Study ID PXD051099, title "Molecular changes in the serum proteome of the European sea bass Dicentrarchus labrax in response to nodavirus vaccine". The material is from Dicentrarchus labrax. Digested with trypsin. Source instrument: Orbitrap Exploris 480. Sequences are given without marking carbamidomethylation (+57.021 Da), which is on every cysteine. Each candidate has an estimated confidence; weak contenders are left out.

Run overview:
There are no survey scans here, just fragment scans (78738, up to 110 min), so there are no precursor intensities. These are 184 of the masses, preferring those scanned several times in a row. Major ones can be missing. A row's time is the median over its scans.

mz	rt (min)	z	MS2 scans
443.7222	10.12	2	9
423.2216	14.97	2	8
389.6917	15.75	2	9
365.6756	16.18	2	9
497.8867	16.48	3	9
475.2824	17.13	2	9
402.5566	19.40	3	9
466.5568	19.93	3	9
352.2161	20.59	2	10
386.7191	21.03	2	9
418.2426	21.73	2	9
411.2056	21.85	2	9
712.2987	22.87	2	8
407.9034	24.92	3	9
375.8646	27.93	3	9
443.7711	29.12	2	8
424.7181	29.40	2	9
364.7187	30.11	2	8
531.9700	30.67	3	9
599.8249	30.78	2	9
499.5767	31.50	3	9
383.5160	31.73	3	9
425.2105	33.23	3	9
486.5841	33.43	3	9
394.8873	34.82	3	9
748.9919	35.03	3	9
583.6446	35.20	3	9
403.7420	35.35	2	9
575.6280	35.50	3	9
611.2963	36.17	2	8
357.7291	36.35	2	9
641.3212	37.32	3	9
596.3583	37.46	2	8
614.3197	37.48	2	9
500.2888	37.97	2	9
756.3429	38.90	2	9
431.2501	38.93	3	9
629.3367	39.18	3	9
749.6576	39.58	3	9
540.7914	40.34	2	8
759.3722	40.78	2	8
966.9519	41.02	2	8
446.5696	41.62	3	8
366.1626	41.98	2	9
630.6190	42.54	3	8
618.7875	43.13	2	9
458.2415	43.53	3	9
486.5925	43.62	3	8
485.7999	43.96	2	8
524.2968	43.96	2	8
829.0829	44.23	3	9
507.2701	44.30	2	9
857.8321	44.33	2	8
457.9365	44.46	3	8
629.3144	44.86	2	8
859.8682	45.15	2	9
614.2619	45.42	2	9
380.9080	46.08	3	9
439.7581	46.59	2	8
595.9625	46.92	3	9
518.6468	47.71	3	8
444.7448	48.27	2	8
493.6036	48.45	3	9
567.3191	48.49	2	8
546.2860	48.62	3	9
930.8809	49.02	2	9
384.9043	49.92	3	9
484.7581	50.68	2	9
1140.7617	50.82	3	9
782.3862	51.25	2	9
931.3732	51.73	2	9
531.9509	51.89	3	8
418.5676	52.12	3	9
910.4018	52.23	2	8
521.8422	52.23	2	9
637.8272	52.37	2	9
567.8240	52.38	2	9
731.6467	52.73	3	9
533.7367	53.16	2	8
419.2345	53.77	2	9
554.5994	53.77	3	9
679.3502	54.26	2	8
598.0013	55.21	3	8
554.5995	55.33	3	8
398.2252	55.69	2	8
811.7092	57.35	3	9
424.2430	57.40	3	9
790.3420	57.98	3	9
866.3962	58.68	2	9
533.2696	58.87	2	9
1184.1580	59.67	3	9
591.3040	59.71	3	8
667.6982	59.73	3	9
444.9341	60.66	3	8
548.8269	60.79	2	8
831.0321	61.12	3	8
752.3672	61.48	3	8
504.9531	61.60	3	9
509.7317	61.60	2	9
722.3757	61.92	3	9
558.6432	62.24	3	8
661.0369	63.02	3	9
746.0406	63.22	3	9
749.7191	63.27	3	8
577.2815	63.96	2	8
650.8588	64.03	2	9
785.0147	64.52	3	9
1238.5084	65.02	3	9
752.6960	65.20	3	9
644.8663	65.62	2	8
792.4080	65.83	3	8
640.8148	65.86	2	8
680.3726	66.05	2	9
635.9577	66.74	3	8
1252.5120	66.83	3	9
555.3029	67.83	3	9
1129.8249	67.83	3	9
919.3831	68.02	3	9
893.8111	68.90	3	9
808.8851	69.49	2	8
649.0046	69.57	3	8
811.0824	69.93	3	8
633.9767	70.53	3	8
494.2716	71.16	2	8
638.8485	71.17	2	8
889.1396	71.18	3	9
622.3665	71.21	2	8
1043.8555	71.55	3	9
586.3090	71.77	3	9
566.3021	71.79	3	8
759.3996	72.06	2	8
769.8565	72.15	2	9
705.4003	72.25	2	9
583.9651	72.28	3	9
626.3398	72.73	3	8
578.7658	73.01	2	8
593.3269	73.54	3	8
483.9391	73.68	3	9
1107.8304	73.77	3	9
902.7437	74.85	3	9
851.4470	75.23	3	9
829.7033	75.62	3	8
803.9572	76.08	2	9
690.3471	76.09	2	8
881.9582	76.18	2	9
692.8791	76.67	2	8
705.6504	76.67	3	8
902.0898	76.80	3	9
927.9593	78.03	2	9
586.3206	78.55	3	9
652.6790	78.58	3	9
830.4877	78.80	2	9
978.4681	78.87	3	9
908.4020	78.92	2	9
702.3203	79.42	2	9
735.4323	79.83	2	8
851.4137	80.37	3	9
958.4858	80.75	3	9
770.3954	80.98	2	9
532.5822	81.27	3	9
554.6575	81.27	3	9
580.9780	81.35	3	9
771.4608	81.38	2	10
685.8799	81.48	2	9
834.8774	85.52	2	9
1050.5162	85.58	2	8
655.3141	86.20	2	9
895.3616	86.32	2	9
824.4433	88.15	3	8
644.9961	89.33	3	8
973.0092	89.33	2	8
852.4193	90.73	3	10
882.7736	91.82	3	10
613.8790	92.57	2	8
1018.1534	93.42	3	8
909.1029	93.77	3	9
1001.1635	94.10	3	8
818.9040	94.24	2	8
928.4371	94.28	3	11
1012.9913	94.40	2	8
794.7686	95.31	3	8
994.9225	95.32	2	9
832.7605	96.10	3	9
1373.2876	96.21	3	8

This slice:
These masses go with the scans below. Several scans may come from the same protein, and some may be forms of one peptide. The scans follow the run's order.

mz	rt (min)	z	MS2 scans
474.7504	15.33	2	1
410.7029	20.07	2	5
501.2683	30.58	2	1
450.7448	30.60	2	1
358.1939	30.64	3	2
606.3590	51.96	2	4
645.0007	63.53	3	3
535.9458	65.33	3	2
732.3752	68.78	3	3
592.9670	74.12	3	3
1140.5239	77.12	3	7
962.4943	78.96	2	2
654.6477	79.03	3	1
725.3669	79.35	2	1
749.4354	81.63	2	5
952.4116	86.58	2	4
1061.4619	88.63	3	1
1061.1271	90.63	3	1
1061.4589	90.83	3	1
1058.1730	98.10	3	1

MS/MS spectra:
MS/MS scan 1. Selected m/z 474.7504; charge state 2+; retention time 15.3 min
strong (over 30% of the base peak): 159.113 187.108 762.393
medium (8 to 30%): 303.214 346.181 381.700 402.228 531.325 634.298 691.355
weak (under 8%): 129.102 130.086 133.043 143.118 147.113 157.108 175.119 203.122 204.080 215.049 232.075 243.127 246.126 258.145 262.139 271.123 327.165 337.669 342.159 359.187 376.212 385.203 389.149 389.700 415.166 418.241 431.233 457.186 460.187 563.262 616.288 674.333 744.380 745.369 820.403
Assignments: y_1 = 147.113 | y_2 = 303.214 | y_3 = 418.241 | y_4 = 531.325 | y_5 = 691.355 | y_5++ = 346.181 | y_6 = 762.393 | y_6++ = 381.700 | y_7++ = 431.233 | b_2 = 187.108 | b_3 = 258.145 | y_1-H2O = 129.102 | y_1-NH3 = 130.086 | y_5-NH3 = 674.333 | y_5-NH3++ = 337.669 | y_6-H2O = 744.380 | y_6-NH3 = 745.369 | a_2 = 159.113 | AC-CO internal = 204.080 | AC internal = 232.075 | CID internal = 389.149 | ACID internal = 460.187 | imm C(cam) = 133.043
Best candidate: SVACIDRK
Conf.: 99%

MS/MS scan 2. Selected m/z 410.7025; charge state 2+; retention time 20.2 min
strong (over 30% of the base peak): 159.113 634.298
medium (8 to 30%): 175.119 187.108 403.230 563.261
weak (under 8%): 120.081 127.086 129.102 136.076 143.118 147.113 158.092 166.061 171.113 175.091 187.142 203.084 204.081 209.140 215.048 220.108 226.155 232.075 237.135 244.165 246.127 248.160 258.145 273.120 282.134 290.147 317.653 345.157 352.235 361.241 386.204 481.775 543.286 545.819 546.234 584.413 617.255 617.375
Against scan 1, the neutral mass is about 128.10 Da lighter. Recurring here: scan 1's b_2 and b_3. Shifted by that mass, divided by the ion's charge: scan 1's y_2 to 175.119 (y_1 here), y_3 to 290.147 (y_2 here), y_4 to 403.230 (y_3 here), y_5 to 563.261 (y_4 here), y_5++ to 282.134 (y_4++ here).
Assignments: y_1 = 175.119 | y_2 = 290.147 | y_3 = 403.230 | y_4 = 563.261 | y_4++ = 282.134 | y_5 = 634.298 | y_5++ = 317.653 | b_2 = 187.108 | b_3 = 258.145 | y_1-NH3 = 158.092 | y_2-NH3 = 273.120 | y_3-NH3 = 386.204 | y_4-NH3 = 546.234 | a_2 = 159.113 | VA-CO internal = 143.118 | VA internal = 171.113 | AC-CO internal = 204.081 | AC internal = 232.075 | ACI internal = 345.157
Best candidate: SVACIDR
Conf.: 99%

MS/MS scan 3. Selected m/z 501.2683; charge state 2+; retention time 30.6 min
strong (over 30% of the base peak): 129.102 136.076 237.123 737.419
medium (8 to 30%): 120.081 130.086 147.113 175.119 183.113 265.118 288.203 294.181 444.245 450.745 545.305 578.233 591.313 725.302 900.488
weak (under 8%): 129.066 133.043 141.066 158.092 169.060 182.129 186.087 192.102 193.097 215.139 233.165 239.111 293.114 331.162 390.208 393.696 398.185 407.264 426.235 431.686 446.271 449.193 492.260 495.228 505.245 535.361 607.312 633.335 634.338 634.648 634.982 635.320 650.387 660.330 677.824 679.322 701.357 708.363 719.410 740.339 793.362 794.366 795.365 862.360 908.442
Assignments: y_1 = 147.113 | y_2 = 294.181 | y_3 = 407.264 | y_4 = 535.361 | y_5 = 650.387 | y_6 = 737.419 | y_7 = 900.488 | y_7++ = 450.745 | b_2 = 265.118 | y_1-H2O = 129.102 | y_1-NH3 = 130.086 | y_6-H2O = 719.410 | a_2 = 237.123 | precursor-H2O++ = 492.260 | SDK internal = 331.162 | SDKL internal = 444.245 | imm F = 120.081 | imm Y = 136.076
Best candidate: TYSDKLFK
Conf.: 99%

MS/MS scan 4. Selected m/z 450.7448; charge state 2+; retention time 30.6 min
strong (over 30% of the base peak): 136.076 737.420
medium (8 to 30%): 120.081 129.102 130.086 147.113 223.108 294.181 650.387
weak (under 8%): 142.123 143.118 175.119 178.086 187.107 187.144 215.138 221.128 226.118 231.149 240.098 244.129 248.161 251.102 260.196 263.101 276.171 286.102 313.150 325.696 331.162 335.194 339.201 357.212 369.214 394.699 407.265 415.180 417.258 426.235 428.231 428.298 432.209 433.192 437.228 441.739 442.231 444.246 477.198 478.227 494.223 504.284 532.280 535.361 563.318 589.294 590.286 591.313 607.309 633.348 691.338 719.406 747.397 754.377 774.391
Relative to scan 3, the neutral mass is about 101.05 Da lighter. The peaks in common include scan 3's y_1, y_2, y_3, y_4, y_5 and y_6.
Assignments: y_1 = 147.113 | y_2 = 294.181 | y_3 = 407.265 | y_4 = 535.361 | y_5 = 650.387 | y_5++ = 325.696 | y_6 = 737.420 | y_6++ = 369.214 | b_2 = 251.102 | b_4 = 494.223 | b_5 = 607.309 | b_6 = 754.377 | y_1-H2O = 129.102 | y_1-NH3 = 130.086 | y_2-H2O = 276.171 | y_6-H2O = 719.406 | b_4-NH3 = 477.198 | b_5-H2O = 589.294 | b_5-NH3 = 590.286 | a_2 = 223.108 | precursor-H2O++ = 441.739 | precursor-NH3++ = 442.231 | DK internal = 244.129 | SDK-H2O internal = 313.150 | SDK internal = 331.162 | DKL internal = 357.212 | SDKL internal = 444.246 | DKLF internal = 504.284 | imm F = 120.081 | imm Y = 136.076
Best candidate: YSDKLFK
Conf.: 99%

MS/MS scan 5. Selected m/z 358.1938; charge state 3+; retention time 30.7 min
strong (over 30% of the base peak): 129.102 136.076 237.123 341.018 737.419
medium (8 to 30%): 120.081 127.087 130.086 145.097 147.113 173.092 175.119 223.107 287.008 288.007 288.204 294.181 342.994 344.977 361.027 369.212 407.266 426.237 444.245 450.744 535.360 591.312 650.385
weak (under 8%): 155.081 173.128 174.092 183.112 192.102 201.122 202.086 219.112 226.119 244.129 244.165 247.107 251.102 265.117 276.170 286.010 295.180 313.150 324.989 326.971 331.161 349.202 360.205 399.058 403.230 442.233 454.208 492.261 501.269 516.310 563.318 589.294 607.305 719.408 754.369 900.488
Relative to scan 3, this peptide measures about 71.04 Da heavier. The peaks in common include that scan's y_1, y_2, y_3, y_4, y_5, y_6, y_7 and y_7++.
Assignments: y_1 = 147.113 | y_2 = 294.181 | y_3 = 407.266 | y_4 = 535.360 | y_5 = 650.385 | y_6 = 737.419 | y_6++ = 369.212 | y_7 = 900.488 | y_7++ = 450.744 | y_8++ = 501.269 | b_2 = 173.092 | y_1-H2O = 129.102 | y_1-NH3 = 130.086 | y_2-H2O = 276.170 | y_6-H2O = 719.408 | y_6-H2O++ = 360.205 | y_7-NH3++ = 442.233 | y_8-H2O++ = 492.261 | b_2-H2O = 155.081 | a_2 = 145.097 | YS-CO internal = 223.107 | TY-CO internal = 237.123 | DK internal = 244.129 | TY-H2O internal = 247.107 | YS internal = 251.102 | TY internal = 265.117 | SDK-H2O internal = 313.150 | SDK internal = 331.161 | SDKL internal = 444.245 | imm F = 120.081 | imm Y = 136.076
Best candidate: ATYSDKLFK
Conf.: 99%

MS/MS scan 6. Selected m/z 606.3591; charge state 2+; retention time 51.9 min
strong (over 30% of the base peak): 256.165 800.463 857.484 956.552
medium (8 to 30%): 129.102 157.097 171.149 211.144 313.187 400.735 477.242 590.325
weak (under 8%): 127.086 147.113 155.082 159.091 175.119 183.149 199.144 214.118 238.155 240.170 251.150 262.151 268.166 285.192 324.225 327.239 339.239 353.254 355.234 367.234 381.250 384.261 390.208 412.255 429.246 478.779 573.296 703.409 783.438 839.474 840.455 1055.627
Assignments: y_1 = 175.119 | y_2 = 262.151 | y_3 = 390.208 | y_4 = 477.242 | y_5 = 590.325 | y_6 = 703.409 | y_7 = 800.463 | y_7++ = 400.735 | y_8 = 857.484 | y_8++ = 429.246 | y_9 = 956.552 | y_9++ = 478.779 | y_10 = 1055.627 | b_2 = 157.097 | b_3 = 256.165 | b_4 = 355.234 | b_5 = 412.255 | y_5-NH3 = 573.296 | y_7-NH3 = 783.438 | y_8-H2O = 839.474 | y_8-NH3 = 840.455 | b_3-H2O = 238.155 | a_2 = 129.102 | a_4 = 327.239 | a_5 = 384.261 | GP-CO internal = 127.086 | GP internal = 155.082 | VV-CO internal = 171.149 | PI-CO internal = 183.149 | VV internal = 199.144 | PI internal = 211.144 | GPI internal = 268.166 | PIL internal = 324.225 | VGPI internal = 367.234 | GPIL internal = 381.250
Best candidate: GVVVGPILSQSR
Conf.: 99%

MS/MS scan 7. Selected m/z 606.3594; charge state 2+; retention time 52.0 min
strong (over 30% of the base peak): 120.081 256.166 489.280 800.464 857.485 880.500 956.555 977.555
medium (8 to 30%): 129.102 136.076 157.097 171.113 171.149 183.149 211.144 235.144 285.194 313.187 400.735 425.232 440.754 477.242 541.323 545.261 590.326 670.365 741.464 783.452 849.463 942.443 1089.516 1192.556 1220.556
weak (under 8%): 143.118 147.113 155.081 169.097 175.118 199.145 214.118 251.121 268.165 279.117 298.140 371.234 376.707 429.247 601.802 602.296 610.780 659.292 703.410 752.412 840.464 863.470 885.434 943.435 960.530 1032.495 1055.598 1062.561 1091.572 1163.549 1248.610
Same precursor as scan 6 and at about the same time. Shared peaks include scan 6's y_4, y_5, y_6, y_7, y_7++, y_8, y_8++ and y_9.
Assignments: y_1 = 175.118 | y_4 = 477.242 | y_5 = 590.326 | y_6 = 703.410 | y_7 = 800.464 | y_7++ = 400.735 | y_8 = 857.485 | y_8++ = 429.247 | y_9 = 956.555 | b_2 = 157.097 | b_3 = 256.166 | y_8-NH3 = 840.464 | a_2 = 129.102 | GPI internal = 268.165
Best candidate: GVVVGPILSQSR
Conf.: 99%

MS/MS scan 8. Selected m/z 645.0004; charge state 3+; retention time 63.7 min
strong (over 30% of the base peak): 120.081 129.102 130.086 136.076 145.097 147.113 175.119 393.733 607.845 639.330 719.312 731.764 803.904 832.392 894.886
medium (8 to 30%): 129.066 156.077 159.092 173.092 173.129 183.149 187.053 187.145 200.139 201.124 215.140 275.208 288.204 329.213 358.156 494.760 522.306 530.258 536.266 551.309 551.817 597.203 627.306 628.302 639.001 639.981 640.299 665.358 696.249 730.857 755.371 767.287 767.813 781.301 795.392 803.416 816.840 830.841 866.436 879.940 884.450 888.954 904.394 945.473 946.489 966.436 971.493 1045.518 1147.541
Assignments: y_1 = 175.119 | y_5++ = 329.213 | y_6++ = 393.733 | y_8++ = 494.760 | y_9++ = 551.309 | y_10++ = 607.845 | y_11++ = 665.358 | y_13++ = 803.416 | b_6 = 719.312 | b_7 = 832.392 | b_8 = 945.473 | b_10 = 1147.541 | b_15++ = 879.940 | y_7-NH3 = 884.450 | y_8-NH3 = 971.493 | b_3-NH3++ = 156.077 | precursor-H2O+++ = 639.001 | precursor-NH3+++ = 639.330 | imm F = 120.081
Best candidate: NGRFEDLLSDELNVRR
Conf.: 99%

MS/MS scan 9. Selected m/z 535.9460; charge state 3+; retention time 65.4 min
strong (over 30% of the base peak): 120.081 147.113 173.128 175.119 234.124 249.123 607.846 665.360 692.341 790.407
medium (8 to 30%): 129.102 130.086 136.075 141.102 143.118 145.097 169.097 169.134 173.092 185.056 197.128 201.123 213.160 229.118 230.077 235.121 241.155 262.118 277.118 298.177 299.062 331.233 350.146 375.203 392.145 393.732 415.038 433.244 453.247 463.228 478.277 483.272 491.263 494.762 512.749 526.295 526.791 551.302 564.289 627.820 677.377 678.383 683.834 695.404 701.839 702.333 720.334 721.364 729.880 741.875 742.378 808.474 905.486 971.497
Relative to scan 8, this peptide measures about 327.16 Da lighter. Shared peaks include scan 8's y_1, y_6++, y_8++, y_9++, y_10++ and y_11++. Shifted by that mass: scan 8's b_6 to 392.145 (b_3 here).
Assignments: y_1 = 175.119 | y_6++ = 393.732 | y_8++ = 494.762 | y_9++ = 551.302 | y_10++ = 607.846 | y_11++ = 665.360 | y_12++ = 729.880 | b_2 = 277.118 | b_3 = 392.145 | y_8-NH3 = 971.497 | y_12-NH3++ = 721.364 | a_2 = 249.123 | imm F = 120.081
Best candidate: FEDLLSDELNVRR
Conf.: 99%

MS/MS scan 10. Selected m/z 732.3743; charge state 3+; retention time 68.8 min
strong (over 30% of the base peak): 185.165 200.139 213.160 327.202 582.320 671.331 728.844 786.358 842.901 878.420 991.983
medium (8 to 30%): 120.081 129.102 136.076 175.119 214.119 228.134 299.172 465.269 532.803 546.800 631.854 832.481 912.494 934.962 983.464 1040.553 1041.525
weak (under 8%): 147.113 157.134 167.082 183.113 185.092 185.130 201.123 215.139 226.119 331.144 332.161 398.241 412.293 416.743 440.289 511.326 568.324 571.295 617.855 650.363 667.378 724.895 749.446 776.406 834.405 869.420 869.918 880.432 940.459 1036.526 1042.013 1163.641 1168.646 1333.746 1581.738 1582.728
Assignments: y_1 = 175.119 | y_11++ = 671.331 | y_12++ = 728.844 | y_13++ = 786.358 | y_14++ = 842.901 | y_15++ = 878.420 | y_16++ = 934.962 | y_17++ = 991.983 | y_18++ = 1041.525 | b_2 = 213.160 | b_3 = 327.202 | b_4 = 440.289 | b_5 = 511.326 | y_6-NH3 = 776.406 | y_8-NH3 = 1036.526 | y_15-H2O++ = 869.420 | y_17-NH3++ = 983.464 | a_2 = 185.165 | a_4 = 412.293 | IA-CO internal = 157.134 | SP-H2O internal = 167.082 | SP internal = 185.092 | IA internal = 185.130 | NI-CO internal = 200.139 | VN internal = 214.119 | NI internal = 228.134 | NIA internal = 299.172 | VNIA internal = 398.241 | imm Y = 136.076 | y_15-H2O++ 13C = 869.918
Best candidate: LVNIAIDDSNSPYYALRDR
Conf.: 99%

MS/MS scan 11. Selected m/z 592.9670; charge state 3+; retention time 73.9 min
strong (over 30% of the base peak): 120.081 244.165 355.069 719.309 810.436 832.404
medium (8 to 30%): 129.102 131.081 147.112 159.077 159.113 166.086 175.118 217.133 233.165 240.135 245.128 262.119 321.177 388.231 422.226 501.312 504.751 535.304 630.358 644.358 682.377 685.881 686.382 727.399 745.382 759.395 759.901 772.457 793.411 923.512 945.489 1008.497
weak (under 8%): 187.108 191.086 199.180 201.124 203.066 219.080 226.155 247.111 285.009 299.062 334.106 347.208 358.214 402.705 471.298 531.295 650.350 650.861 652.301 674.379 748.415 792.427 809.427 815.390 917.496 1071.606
Compared with scan 8, this peptide measures about 156.10 Da lighter. The peaks in common include that scan's b_6, b_7, b_8 and y_1.
Assignments: y_1 = 175.118 | y_3 = 388.231 | y_4 = 501.312 | y_5 = 630.358 | y_6 = 745.382 | b_6 = 719.309 | b_7 = 832.404 | b_8 = 945.489 | y_7-NH3 = 815.390 | imm F = 120.081
Best candidate: NGRFEDLLSDELNVR
Conf.: 99%
Probably mixed in: GGFIQFITSSK, charge 2, m/z 592.82; its peaks: y_1 = 147.112 | b_3 = 262.119 | y_3 = 321.177 | y_4 = 422.226 | y_6 = 682.377 | y_7 = 810.436

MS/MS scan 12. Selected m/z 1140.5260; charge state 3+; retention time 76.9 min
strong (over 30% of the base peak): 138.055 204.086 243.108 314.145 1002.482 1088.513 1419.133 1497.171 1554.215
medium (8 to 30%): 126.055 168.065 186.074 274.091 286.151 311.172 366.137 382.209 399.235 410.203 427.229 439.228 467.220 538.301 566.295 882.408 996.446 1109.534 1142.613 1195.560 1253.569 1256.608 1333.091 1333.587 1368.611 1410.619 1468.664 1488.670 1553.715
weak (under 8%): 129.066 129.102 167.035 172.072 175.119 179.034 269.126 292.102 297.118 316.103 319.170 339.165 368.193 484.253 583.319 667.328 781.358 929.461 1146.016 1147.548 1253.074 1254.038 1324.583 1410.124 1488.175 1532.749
Assignments: y_1 = 175.119 | y_3 = 319.170 | y_7 = 781.358 | y_8 = 882.408 | y_9 = 996.446 | y_10 = 1109.534 | y_11 = 1256.608 | y_13 = 1532.749 | y_17++ = 1002.482 | y_19++ = 1088.513 | y_20++ = 1146.016 | y_21++ = 1195.560 | y_22++ = 1253.074 | y_23++ = 1333.091 | y_24++ = 1368.611 | y_25++ = 1419.133 | y_26++ = 1468.664 | y_27++ = 1497.171 | y_28++ = 1553.715 | b_2 = 129.066 | b_3 = 243.108 | b_4 = 314.145 | b_5 = 427.229 | b_6 = 484.253 | b_7 = 583.319 | y_23-NH3++ = 1324.583 | y_25-H2O++ = 1410.124 | y_25-NH3++ = 1410.619 | y_27-H2O++ = 1488.175 | y_27-NH3++ = 1488.670 | b_4-NH3 = 297.118 | b_5-NH3 = 410.203 | b_6-NH3 = 467.220 | b_7-NH3 = 566.295 | a_4 = 286.151 | a_5 = 399.235 | GN internal = 172.072 | y_22++ 13C = 1253.569 | y_23++ 13C = 1333.587 | y_28++ 13C = 1554.215
Best candidate: AGNAIGVTACDVDGDGREEIYFLNTNNAYSGR
Conf.: 99%

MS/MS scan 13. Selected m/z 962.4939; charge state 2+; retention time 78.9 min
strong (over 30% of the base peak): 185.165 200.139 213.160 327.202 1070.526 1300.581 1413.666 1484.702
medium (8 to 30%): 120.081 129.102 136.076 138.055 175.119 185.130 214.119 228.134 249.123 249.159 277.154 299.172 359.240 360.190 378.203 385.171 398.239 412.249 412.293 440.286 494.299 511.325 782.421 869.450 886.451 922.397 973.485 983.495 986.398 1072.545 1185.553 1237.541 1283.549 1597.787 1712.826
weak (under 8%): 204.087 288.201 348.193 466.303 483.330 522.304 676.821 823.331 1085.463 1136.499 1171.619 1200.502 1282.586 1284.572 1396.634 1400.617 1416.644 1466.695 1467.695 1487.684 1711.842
Compared with scan 10, the neutral mass is about 271.13 Da lighter. Shared peaks include that scan's b_2, b_3, b_4, b_5 and y_1.
Assignments: y_1 = 175.119 | y_2 = 288.201 | y_3 = 359.240 | y_4 = 522.304 | y_6 = 782.421 | y_7 = 869.450 | y_8 = 983.495 | y_9 = 1070.526 | y_10 = 1185.553 | y_11 = 1300.581 | y_12 = 1413.666 | y_13 = 1484.702 | y_14 = 1597.787 | y_15 = 1711.842 | b_2 = 213.160 | b_3 = 327.202 | b_4 = 440.286 | b_5 = 511.325 | y_11-NH3 = 1283.549 | y_12-NH3 = 1396.634 | y_13-H2O = 1466.695 | b_5-NH3 = 494.299 | a_2 = 185.165 | a_4 = 412.293 | a_5 = 483.330 | IA internal = 185.130 | NI-CO internal = 200.139 | VN internal = 214.119 | NI internal = 228.134 | NIA internal = 299.172 | YAL internal = 348.193 | VNIA internal = 398.239 | imm Y = 136.076 | y_13-H2O 13C = 1467.695
Best candidate: LVNIAIDDSNSPYYALR
Conf.: 99%
Probably mixed in: LYTFVTDVYNDAM[Oxidation]NSR, charge 2, m/z 962.94; its peaks: b_2 = 277.154 | b_3 = 378.203 | y_7 = 823.331 | y_8 = 986.398 | y_9 = 1085.463 | y_10 = 1200.502 | y_12 = 1400.617

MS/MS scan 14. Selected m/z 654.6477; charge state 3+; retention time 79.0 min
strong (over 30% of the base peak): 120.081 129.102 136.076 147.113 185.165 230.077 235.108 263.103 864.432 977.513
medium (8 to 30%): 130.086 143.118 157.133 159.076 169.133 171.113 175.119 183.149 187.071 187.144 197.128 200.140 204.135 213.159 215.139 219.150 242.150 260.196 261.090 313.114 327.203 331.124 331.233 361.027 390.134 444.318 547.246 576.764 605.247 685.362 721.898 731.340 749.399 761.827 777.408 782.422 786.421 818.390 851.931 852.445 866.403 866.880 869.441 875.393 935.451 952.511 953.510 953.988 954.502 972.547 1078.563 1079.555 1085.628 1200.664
Assignments: y_1 = 175.119 | y_5 = 685.362 | y_6 = 782.422 | y_7 = 869.441 | y_13++ = 761.827 | y_15++ = 875.393 | b_2 = 213.159 | b_3 = 327.203 | y_15-NH3++ = 866.880 | a_2 = 185.165 | imm Y = 136.076
Best candidate: LVNIAIDDSNSPYYALR with a calcium ion in place of two protons (+37.947 Da) (unlocalised)
Conf.: 40%

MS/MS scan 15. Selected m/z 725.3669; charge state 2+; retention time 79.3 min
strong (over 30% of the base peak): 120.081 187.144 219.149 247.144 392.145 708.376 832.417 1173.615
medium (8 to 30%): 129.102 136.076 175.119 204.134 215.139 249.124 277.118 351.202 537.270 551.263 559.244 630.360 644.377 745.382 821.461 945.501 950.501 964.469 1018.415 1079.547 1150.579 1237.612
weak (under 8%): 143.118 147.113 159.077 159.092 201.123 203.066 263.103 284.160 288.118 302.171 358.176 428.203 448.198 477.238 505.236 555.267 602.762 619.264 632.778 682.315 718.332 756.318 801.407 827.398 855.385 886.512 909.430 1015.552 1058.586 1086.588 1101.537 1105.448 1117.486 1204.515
Compared with scan 9, the neutral mass is about 156.10 Da lighter. Shared peaks include scan 9's b_2, b_3 and y_1.
Assignments: y_1 = 175.119 | y_5 = 630.360 | y_6 = 745.382 | y_7 = 832.417 | y_8 = 945.501 | y_9 = 1058.586 | y_10 = 1173.615 | b_2 = 277.118 | b_3 = 392.145 | a_2 = 249.124 | imm F = 120.081
Best candidate: FEDLLSDELNVR
Conf.: 99%

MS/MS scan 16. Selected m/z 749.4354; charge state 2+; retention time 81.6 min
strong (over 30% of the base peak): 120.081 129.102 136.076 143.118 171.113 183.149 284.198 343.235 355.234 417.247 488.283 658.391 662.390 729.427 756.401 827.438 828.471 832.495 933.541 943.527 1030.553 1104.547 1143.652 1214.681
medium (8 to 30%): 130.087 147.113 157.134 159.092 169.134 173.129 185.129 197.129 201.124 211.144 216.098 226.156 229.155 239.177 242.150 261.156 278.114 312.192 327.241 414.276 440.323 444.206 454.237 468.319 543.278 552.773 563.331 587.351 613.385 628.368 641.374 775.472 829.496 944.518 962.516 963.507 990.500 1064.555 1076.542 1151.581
Assignments: y_1 = 147.113 | y_2 = 261.156 | y_4 = 417.247 | y_5 = 488.283 | y_6 = 587.351 | y_7 = 658.391 | y_8 = 729.427 | y_10 = 943.527 | y_11 = 1030.553 | y_12 = 1143.652 | y_13 = 1214.681 | b_2 = 171.113 | b_3 = 284.198 | b_4 = 355.234 | b_5 = 468.319 | y_1-H2O = 129.102 | y_1-NH3 = 130.087 | a_2 = 143.118 | a_4 = 327.241 | a_5 = 440.323 | VAA internal = 242.150
Best candidate: GIIALSDVAAVAGVNK
Conf.: 99%
Probably mixed in: VRTNIGNAYNPLTGIFTAPVK, charge 3, m/z 749.41; its peaks: y_3 = 343.235 | b_6 = 641.374 | y_6 = 662.390 | y_7 = 775.472 | y_8 = 832.495 | y_9 = 933.541

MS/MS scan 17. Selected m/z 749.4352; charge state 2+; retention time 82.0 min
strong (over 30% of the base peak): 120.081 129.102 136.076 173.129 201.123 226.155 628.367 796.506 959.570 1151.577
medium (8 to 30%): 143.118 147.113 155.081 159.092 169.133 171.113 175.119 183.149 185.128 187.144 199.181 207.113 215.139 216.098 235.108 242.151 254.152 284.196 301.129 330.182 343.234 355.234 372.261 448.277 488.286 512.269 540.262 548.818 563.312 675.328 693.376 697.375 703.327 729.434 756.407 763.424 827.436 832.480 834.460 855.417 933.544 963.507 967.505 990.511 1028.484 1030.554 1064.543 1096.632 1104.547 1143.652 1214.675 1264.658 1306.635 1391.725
The same precursor as scan 16 and at about the same time. Recurring here: scan 16's b_2, b_3, b_4, y_1, y_5, y_11 and y_13.
Assignments: y_1 = 147.113 | y_5 = 488.286 | y_11 = 1030.554 | y_13 = 1214.675 | b_2 = 171.113 | b_3 = 284.196 | b_4 = 355.234 | y_1-H2O = 129.102 | y_12-H2O++ = 563.312 | a_2 = 143.118
Best candidate: GIIALSDVAAVAGVNK
Conf.: 90%
Probably mixed in: FSISTEASLDSTLK, charge 2, m/z 749.88; its peaks: b_2 = 235.108 | y_4 = 448.277 | y_7 = 763.424 | y_8 = 834.460 | y_10 = 1064.543 | y_11 = 1151.577 | y_12 = 1264.658

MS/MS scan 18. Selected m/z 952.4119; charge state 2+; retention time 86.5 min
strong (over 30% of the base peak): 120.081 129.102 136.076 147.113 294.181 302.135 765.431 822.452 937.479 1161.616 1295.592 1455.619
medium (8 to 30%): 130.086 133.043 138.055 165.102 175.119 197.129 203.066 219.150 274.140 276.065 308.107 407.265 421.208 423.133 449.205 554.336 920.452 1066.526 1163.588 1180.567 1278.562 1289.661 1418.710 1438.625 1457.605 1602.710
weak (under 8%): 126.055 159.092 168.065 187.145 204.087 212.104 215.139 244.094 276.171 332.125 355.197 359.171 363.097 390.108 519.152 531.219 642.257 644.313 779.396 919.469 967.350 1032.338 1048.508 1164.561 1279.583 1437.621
Assignments: y_1 = 147.113 | y_2 = 294.181 | y_3 = 407.265 | y_4 = 554.336 | y_6 = 765.431 | y_7 = 822.452 | y_8 = 937.479 | y_9 = 1066.526 | y_10 = 1180.567 | y_11 = 1295.592 | y_12 = 1455.619 | y_13 = 1602.710 | b_2 = 203.066 | b_3 = 302.135 | b_4 = 449.205 | b_8 = 967.350 | y_1-H2O = 129.102 | y_1-NH3 = 130.086 | y_2-H2O = 276.171 | y_8-NH3 = 920.452 | y_9-H2O = 1048.508 | y_11-NH3 = 1278.562 | y_12-H2O = 1437.621 | a_3 = 274.140 | a_4 = 421.208 | PN internal = 212.104 | NE internal = 244.094 | CD internal = 276.065 | FC internal = 308.107 | PNF internal = 359.171 | CDN internal = 390.108 | FCD internal = 423.133 | CDNE internal = 519.152 | imm F = 120.081 | imm C(cam) = 133.043
Best candidate: SDVFCDNEN[Deamidated]GPNFLFK
Conf.: 99%

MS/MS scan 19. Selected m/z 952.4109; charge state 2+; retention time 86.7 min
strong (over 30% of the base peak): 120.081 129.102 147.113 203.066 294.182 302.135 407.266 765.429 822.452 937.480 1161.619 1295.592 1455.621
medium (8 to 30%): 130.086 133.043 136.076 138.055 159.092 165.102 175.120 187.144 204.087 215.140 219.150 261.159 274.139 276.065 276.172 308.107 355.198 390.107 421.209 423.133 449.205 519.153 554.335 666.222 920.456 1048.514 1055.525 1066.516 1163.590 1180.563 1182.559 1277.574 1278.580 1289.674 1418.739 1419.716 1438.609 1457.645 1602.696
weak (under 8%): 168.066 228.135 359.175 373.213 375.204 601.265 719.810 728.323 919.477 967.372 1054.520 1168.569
Same precursor as scan 18 and at about the same time. The peaks in common include that scan's y_6, y_7, y_8, y_9, y_10, y_11, y_12 and y_13.
Assignments: y_1 = 147.113 | y_2 = 294.182 | y_3 = 407.266 | y_4 = 554.335 | y_6 = 765.429 | y_7 = 822.452 | y_8 = 937.480 | y_9 = 1066.516 | y_10 = 1180.563 | y_11 = 1295.592 | y_12 = 1455.621 | y_13 = 1602.696 | b_2 = 203.066 | b_3 = 302.135 | b_4 = 449.205 | y_1-H2O = 129.102 | y_1-NH3 = 130.086 | y_2-H2O = 276.172 | y_8-NH3 = 920.456 | y_9-H2O = 1048.514 | y_11-H2O = 1277.574 | a_3 = 274.139 | a_4 = 421.209 | FL internal = 261.159 | CD internal = 276.065 | FC internal = 308.107 | PNF internal = 359.175 | NFL internal = 375.204 | CDN internal = 390.107 | FCD internal = 423.133 | CDNE internal = 519.153 | imm F = 120.081 | imm C(cam) = 133.043
Best candidate: SDVFCDNEN[Deamidated]GPNFLFK
Conf.: 99%

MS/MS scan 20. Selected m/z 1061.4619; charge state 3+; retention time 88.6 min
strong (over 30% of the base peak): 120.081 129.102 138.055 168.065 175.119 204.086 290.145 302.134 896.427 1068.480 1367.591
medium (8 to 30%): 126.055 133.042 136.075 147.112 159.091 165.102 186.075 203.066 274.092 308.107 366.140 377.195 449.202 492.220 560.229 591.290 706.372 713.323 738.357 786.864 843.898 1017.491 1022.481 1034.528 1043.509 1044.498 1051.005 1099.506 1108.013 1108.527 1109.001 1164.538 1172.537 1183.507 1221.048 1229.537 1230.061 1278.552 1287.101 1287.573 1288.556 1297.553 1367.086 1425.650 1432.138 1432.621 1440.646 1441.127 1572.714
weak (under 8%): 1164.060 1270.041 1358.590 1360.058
Assignments: y_1 = 175.119 | y_3 = 377.195 | y_4 = 492.220 | y_5 = 591.290 | y_6 = 738.357 | y_8 = 896.427 | y_10 = 1068.480 | y_11 = 1183.507 | y_12 = 1297.553 | y_13 = 1425.650 | y_13++ = 713.323 | y_14 = 1572.714 | y_14++ = 786.864 | y_18++ = 1022.481 | y_19++ = 1051.005 | y_20++ = 1108.013 | y_21++ = 1172.537 | y_22++ = 1229.537 | y_24++ = 1367.086 | b_2 = 203.066 | b_3 = 302.134 | b_4 = 449.202 | y_20-NH3++ = 1099.506 | y_22-NH3++ = 1221.048 | y_23-NH3++ = 1278.552 | y_24-NH3++ = 1358.590 | FC internal = 308.107 | imm F = 120.081 | imm C(cam) = 133.042 | y_24++ 13C = 1367.591
Best candidate: SDVFCDNENGPNFLFKNN[Deamidated]GDGTFVDMAR isolated at M+1
Conf.: 90%

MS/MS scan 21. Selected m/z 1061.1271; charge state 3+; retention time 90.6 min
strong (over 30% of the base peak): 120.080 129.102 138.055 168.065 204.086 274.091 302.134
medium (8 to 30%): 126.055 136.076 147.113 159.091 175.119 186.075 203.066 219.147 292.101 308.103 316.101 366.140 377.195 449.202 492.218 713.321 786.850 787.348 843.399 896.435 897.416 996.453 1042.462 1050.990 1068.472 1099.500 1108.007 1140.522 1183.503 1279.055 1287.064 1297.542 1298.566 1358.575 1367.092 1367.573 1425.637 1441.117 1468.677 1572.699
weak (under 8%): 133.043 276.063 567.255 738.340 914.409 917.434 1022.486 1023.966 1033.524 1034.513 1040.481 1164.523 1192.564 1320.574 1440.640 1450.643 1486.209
Against scan 18, this peptide measures about 1277.55 Da heavier. Shared peaks include scan 18's b_2, b_3 and b_4.
Assignments: y_1 = 175.119 | y_3 = 377.195 | y_4 = 492.218 | y_8 = 896.435 | y_10 = 1068.472 | y_11 = 1183.503 | y_12 = 1297.542 | y_13 = 1425.637 | y_13++ = 713.321 | y_14 = 1572.699 | y_14++ = 786.850 | y_15++ = 843.399 | y_18++ = 1022.486 | y_19++ = 1050.990 | y_20++ = 1108.007 | y_23++ = 1287.064 | y_24++ = 1367.092 | b_2 = 203.066 | b_3 = 302.134 | b_4 = 449.202 | y_19-NH3++ = 1042.462 | y_20-NH3++ = 1099.500 | y_24-NH3++ = 1358.575 | imm F = 120.080 | imm C(cam) = 133.043 | y_14++ 13C = 787.348
Best candidate: SDVFCDNENGPNFLFKNN[Deamidated]GDGTFVDMAR
Conf.: 98%

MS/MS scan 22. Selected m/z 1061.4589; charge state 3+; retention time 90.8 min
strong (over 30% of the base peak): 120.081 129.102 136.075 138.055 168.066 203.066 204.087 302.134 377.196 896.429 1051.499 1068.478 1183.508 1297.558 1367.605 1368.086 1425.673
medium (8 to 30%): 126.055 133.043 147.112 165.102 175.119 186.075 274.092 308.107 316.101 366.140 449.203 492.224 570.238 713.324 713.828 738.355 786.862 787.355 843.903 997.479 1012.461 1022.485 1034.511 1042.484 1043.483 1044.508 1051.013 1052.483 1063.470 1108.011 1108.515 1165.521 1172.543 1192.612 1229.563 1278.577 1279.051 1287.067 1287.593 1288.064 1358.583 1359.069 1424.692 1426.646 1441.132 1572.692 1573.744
Assignments: y_1 = 175.119 | y_3 = 377.196 | y_4 = 492.224 | y_6 = 738.355 | y_8 = 896.429 | y_10 = 1068.478 | y_11 = 1183.508 | y_12 = 1297.558 | y_13++ = 713.324 | y_14 = 1572.692 | y_14++ = 786.862 | y_18++ = 1022.485 | y_19++ = 1051.013 | y_20++ = 1108.011 | y_21++ = 1172.543 | y_22++ = 1229.563 | y_23++ = 1287.067 | b_2 = 203.066 | b_3 = 302.134 | b_4 = 449.203 | y_19-NH3++ = 1042.484 | y_23-NH3++ = 1278.577 | y_24-NH3++ = 1358.583 | FC internal = 308.107 | imm F = 120.081 | imm C(cam) = 133.043 | y_13++ 13C = 713.828 | y_20++ 13C = 1108.515
Best candidate: SDVFCDNENGPNFLFKNN[Deamidated]GDGTFVDMAR isolated at M+1
Conf.: 90%

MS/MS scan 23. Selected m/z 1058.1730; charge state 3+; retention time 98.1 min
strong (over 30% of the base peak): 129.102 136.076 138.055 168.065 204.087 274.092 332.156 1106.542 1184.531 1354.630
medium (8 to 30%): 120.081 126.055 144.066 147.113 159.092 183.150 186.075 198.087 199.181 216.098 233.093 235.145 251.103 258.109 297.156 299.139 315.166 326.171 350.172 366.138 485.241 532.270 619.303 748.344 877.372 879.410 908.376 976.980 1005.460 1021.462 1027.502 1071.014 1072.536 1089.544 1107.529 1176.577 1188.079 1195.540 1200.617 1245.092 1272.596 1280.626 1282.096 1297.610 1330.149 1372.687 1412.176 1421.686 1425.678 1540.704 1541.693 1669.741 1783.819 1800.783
Assignments: y_1 = 147.113 | y_13 = 1421.686 | y_17 = 1783.819 | y_20++ = 1027.502 | y_21++ = 1071.014 | y_22++ = 1106.542 | y_23++ = 1188.079 | y_24++ = 1245.092 | y_25++ = 1280.626 | y_26++ = 1330.149 | b_2 = 251.103 | b_3 = 350.172 | y_1-H2O = 129.102 | b_2-H2O = 233.093 | b_3-H2O = 332.156 | ASG-H2O internal = 198.087 | ASG internal = 216.098 | imm Y = 136.076
Best candidate: YSVYVANYASGNVGPHALLEMDETASDVAK isolated at M+1
Conf.: 90%

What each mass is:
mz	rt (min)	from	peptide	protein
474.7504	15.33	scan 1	SVACIDRK	crtac1b
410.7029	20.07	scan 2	SVACIDR	crtac1b
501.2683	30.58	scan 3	TYSDKLFK	crtac1b
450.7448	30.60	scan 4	YSDKLFK	crtac1b
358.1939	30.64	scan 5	ATYSDKLFK	crtac1b
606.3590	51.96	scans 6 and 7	GVVVGPILSQSR	crtac1b
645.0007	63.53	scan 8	NGRFEDLLSDELNVRR	crtac1b
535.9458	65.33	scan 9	FEDLLSDELNVRR	crtac1b
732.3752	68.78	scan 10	LVNIAIDDSNSPYYALRDR	crtac1b
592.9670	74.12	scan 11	NGRFEDLLSDELNVR	crtac1b
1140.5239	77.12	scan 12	AGNAIGVTACDVDGDGREEIYFLNTNNAYSGR	crtac1b
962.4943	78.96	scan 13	LVNIAIDDSNSPYYALR	crtac1b
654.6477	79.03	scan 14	LVNIAIDDSNSPYYALR, carrying a calcium ion in place of two protons (+37.947 Da) at an undetermined site (only a guess)	crtac1b, if the peptide is right
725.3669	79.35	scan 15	FEDLLSDELNVR	crtac1b
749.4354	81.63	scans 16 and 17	GIIALSDVAAVAGVNK	crtac1b
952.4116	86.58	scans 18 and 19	SDVFCDNEN[Deamidated]GPNFLFK	crtac1b
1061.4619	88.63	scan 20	SDVFCDNENGPNFLFKNN[Deamidated]GDGTFVDMAR isolated at M+1	crtac1b
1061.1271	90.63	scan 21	SDVFCDNENGPNFLFKNN[Deamidated]GDGTFVDMAR	crtac1b
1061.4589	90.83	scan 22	SDVFCDNENGPNFLFKNN[Deamidated]GDGTFVDMAR isolated at M+1	crtac1b
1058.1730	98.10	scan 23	YSVYVANYASGNVGPHALLEMDETASDVAK isolated at M+1	crtac1b

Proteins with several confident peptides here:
- Scans 1, 2, 3, 4, 5, 6, 7, 8, 9, 10, 11, 12, 13, 15, 16, 17, 18, 19, 20, 21, 22 and 23: 17 peptides of Cartilage acidic protein 1b (crtac1b, A0A1L2M119). These scans cover residues 83-142, 145-160, 170-177, 182-227 and 233-272 of its 547 residues. Scan 14 may belong here too.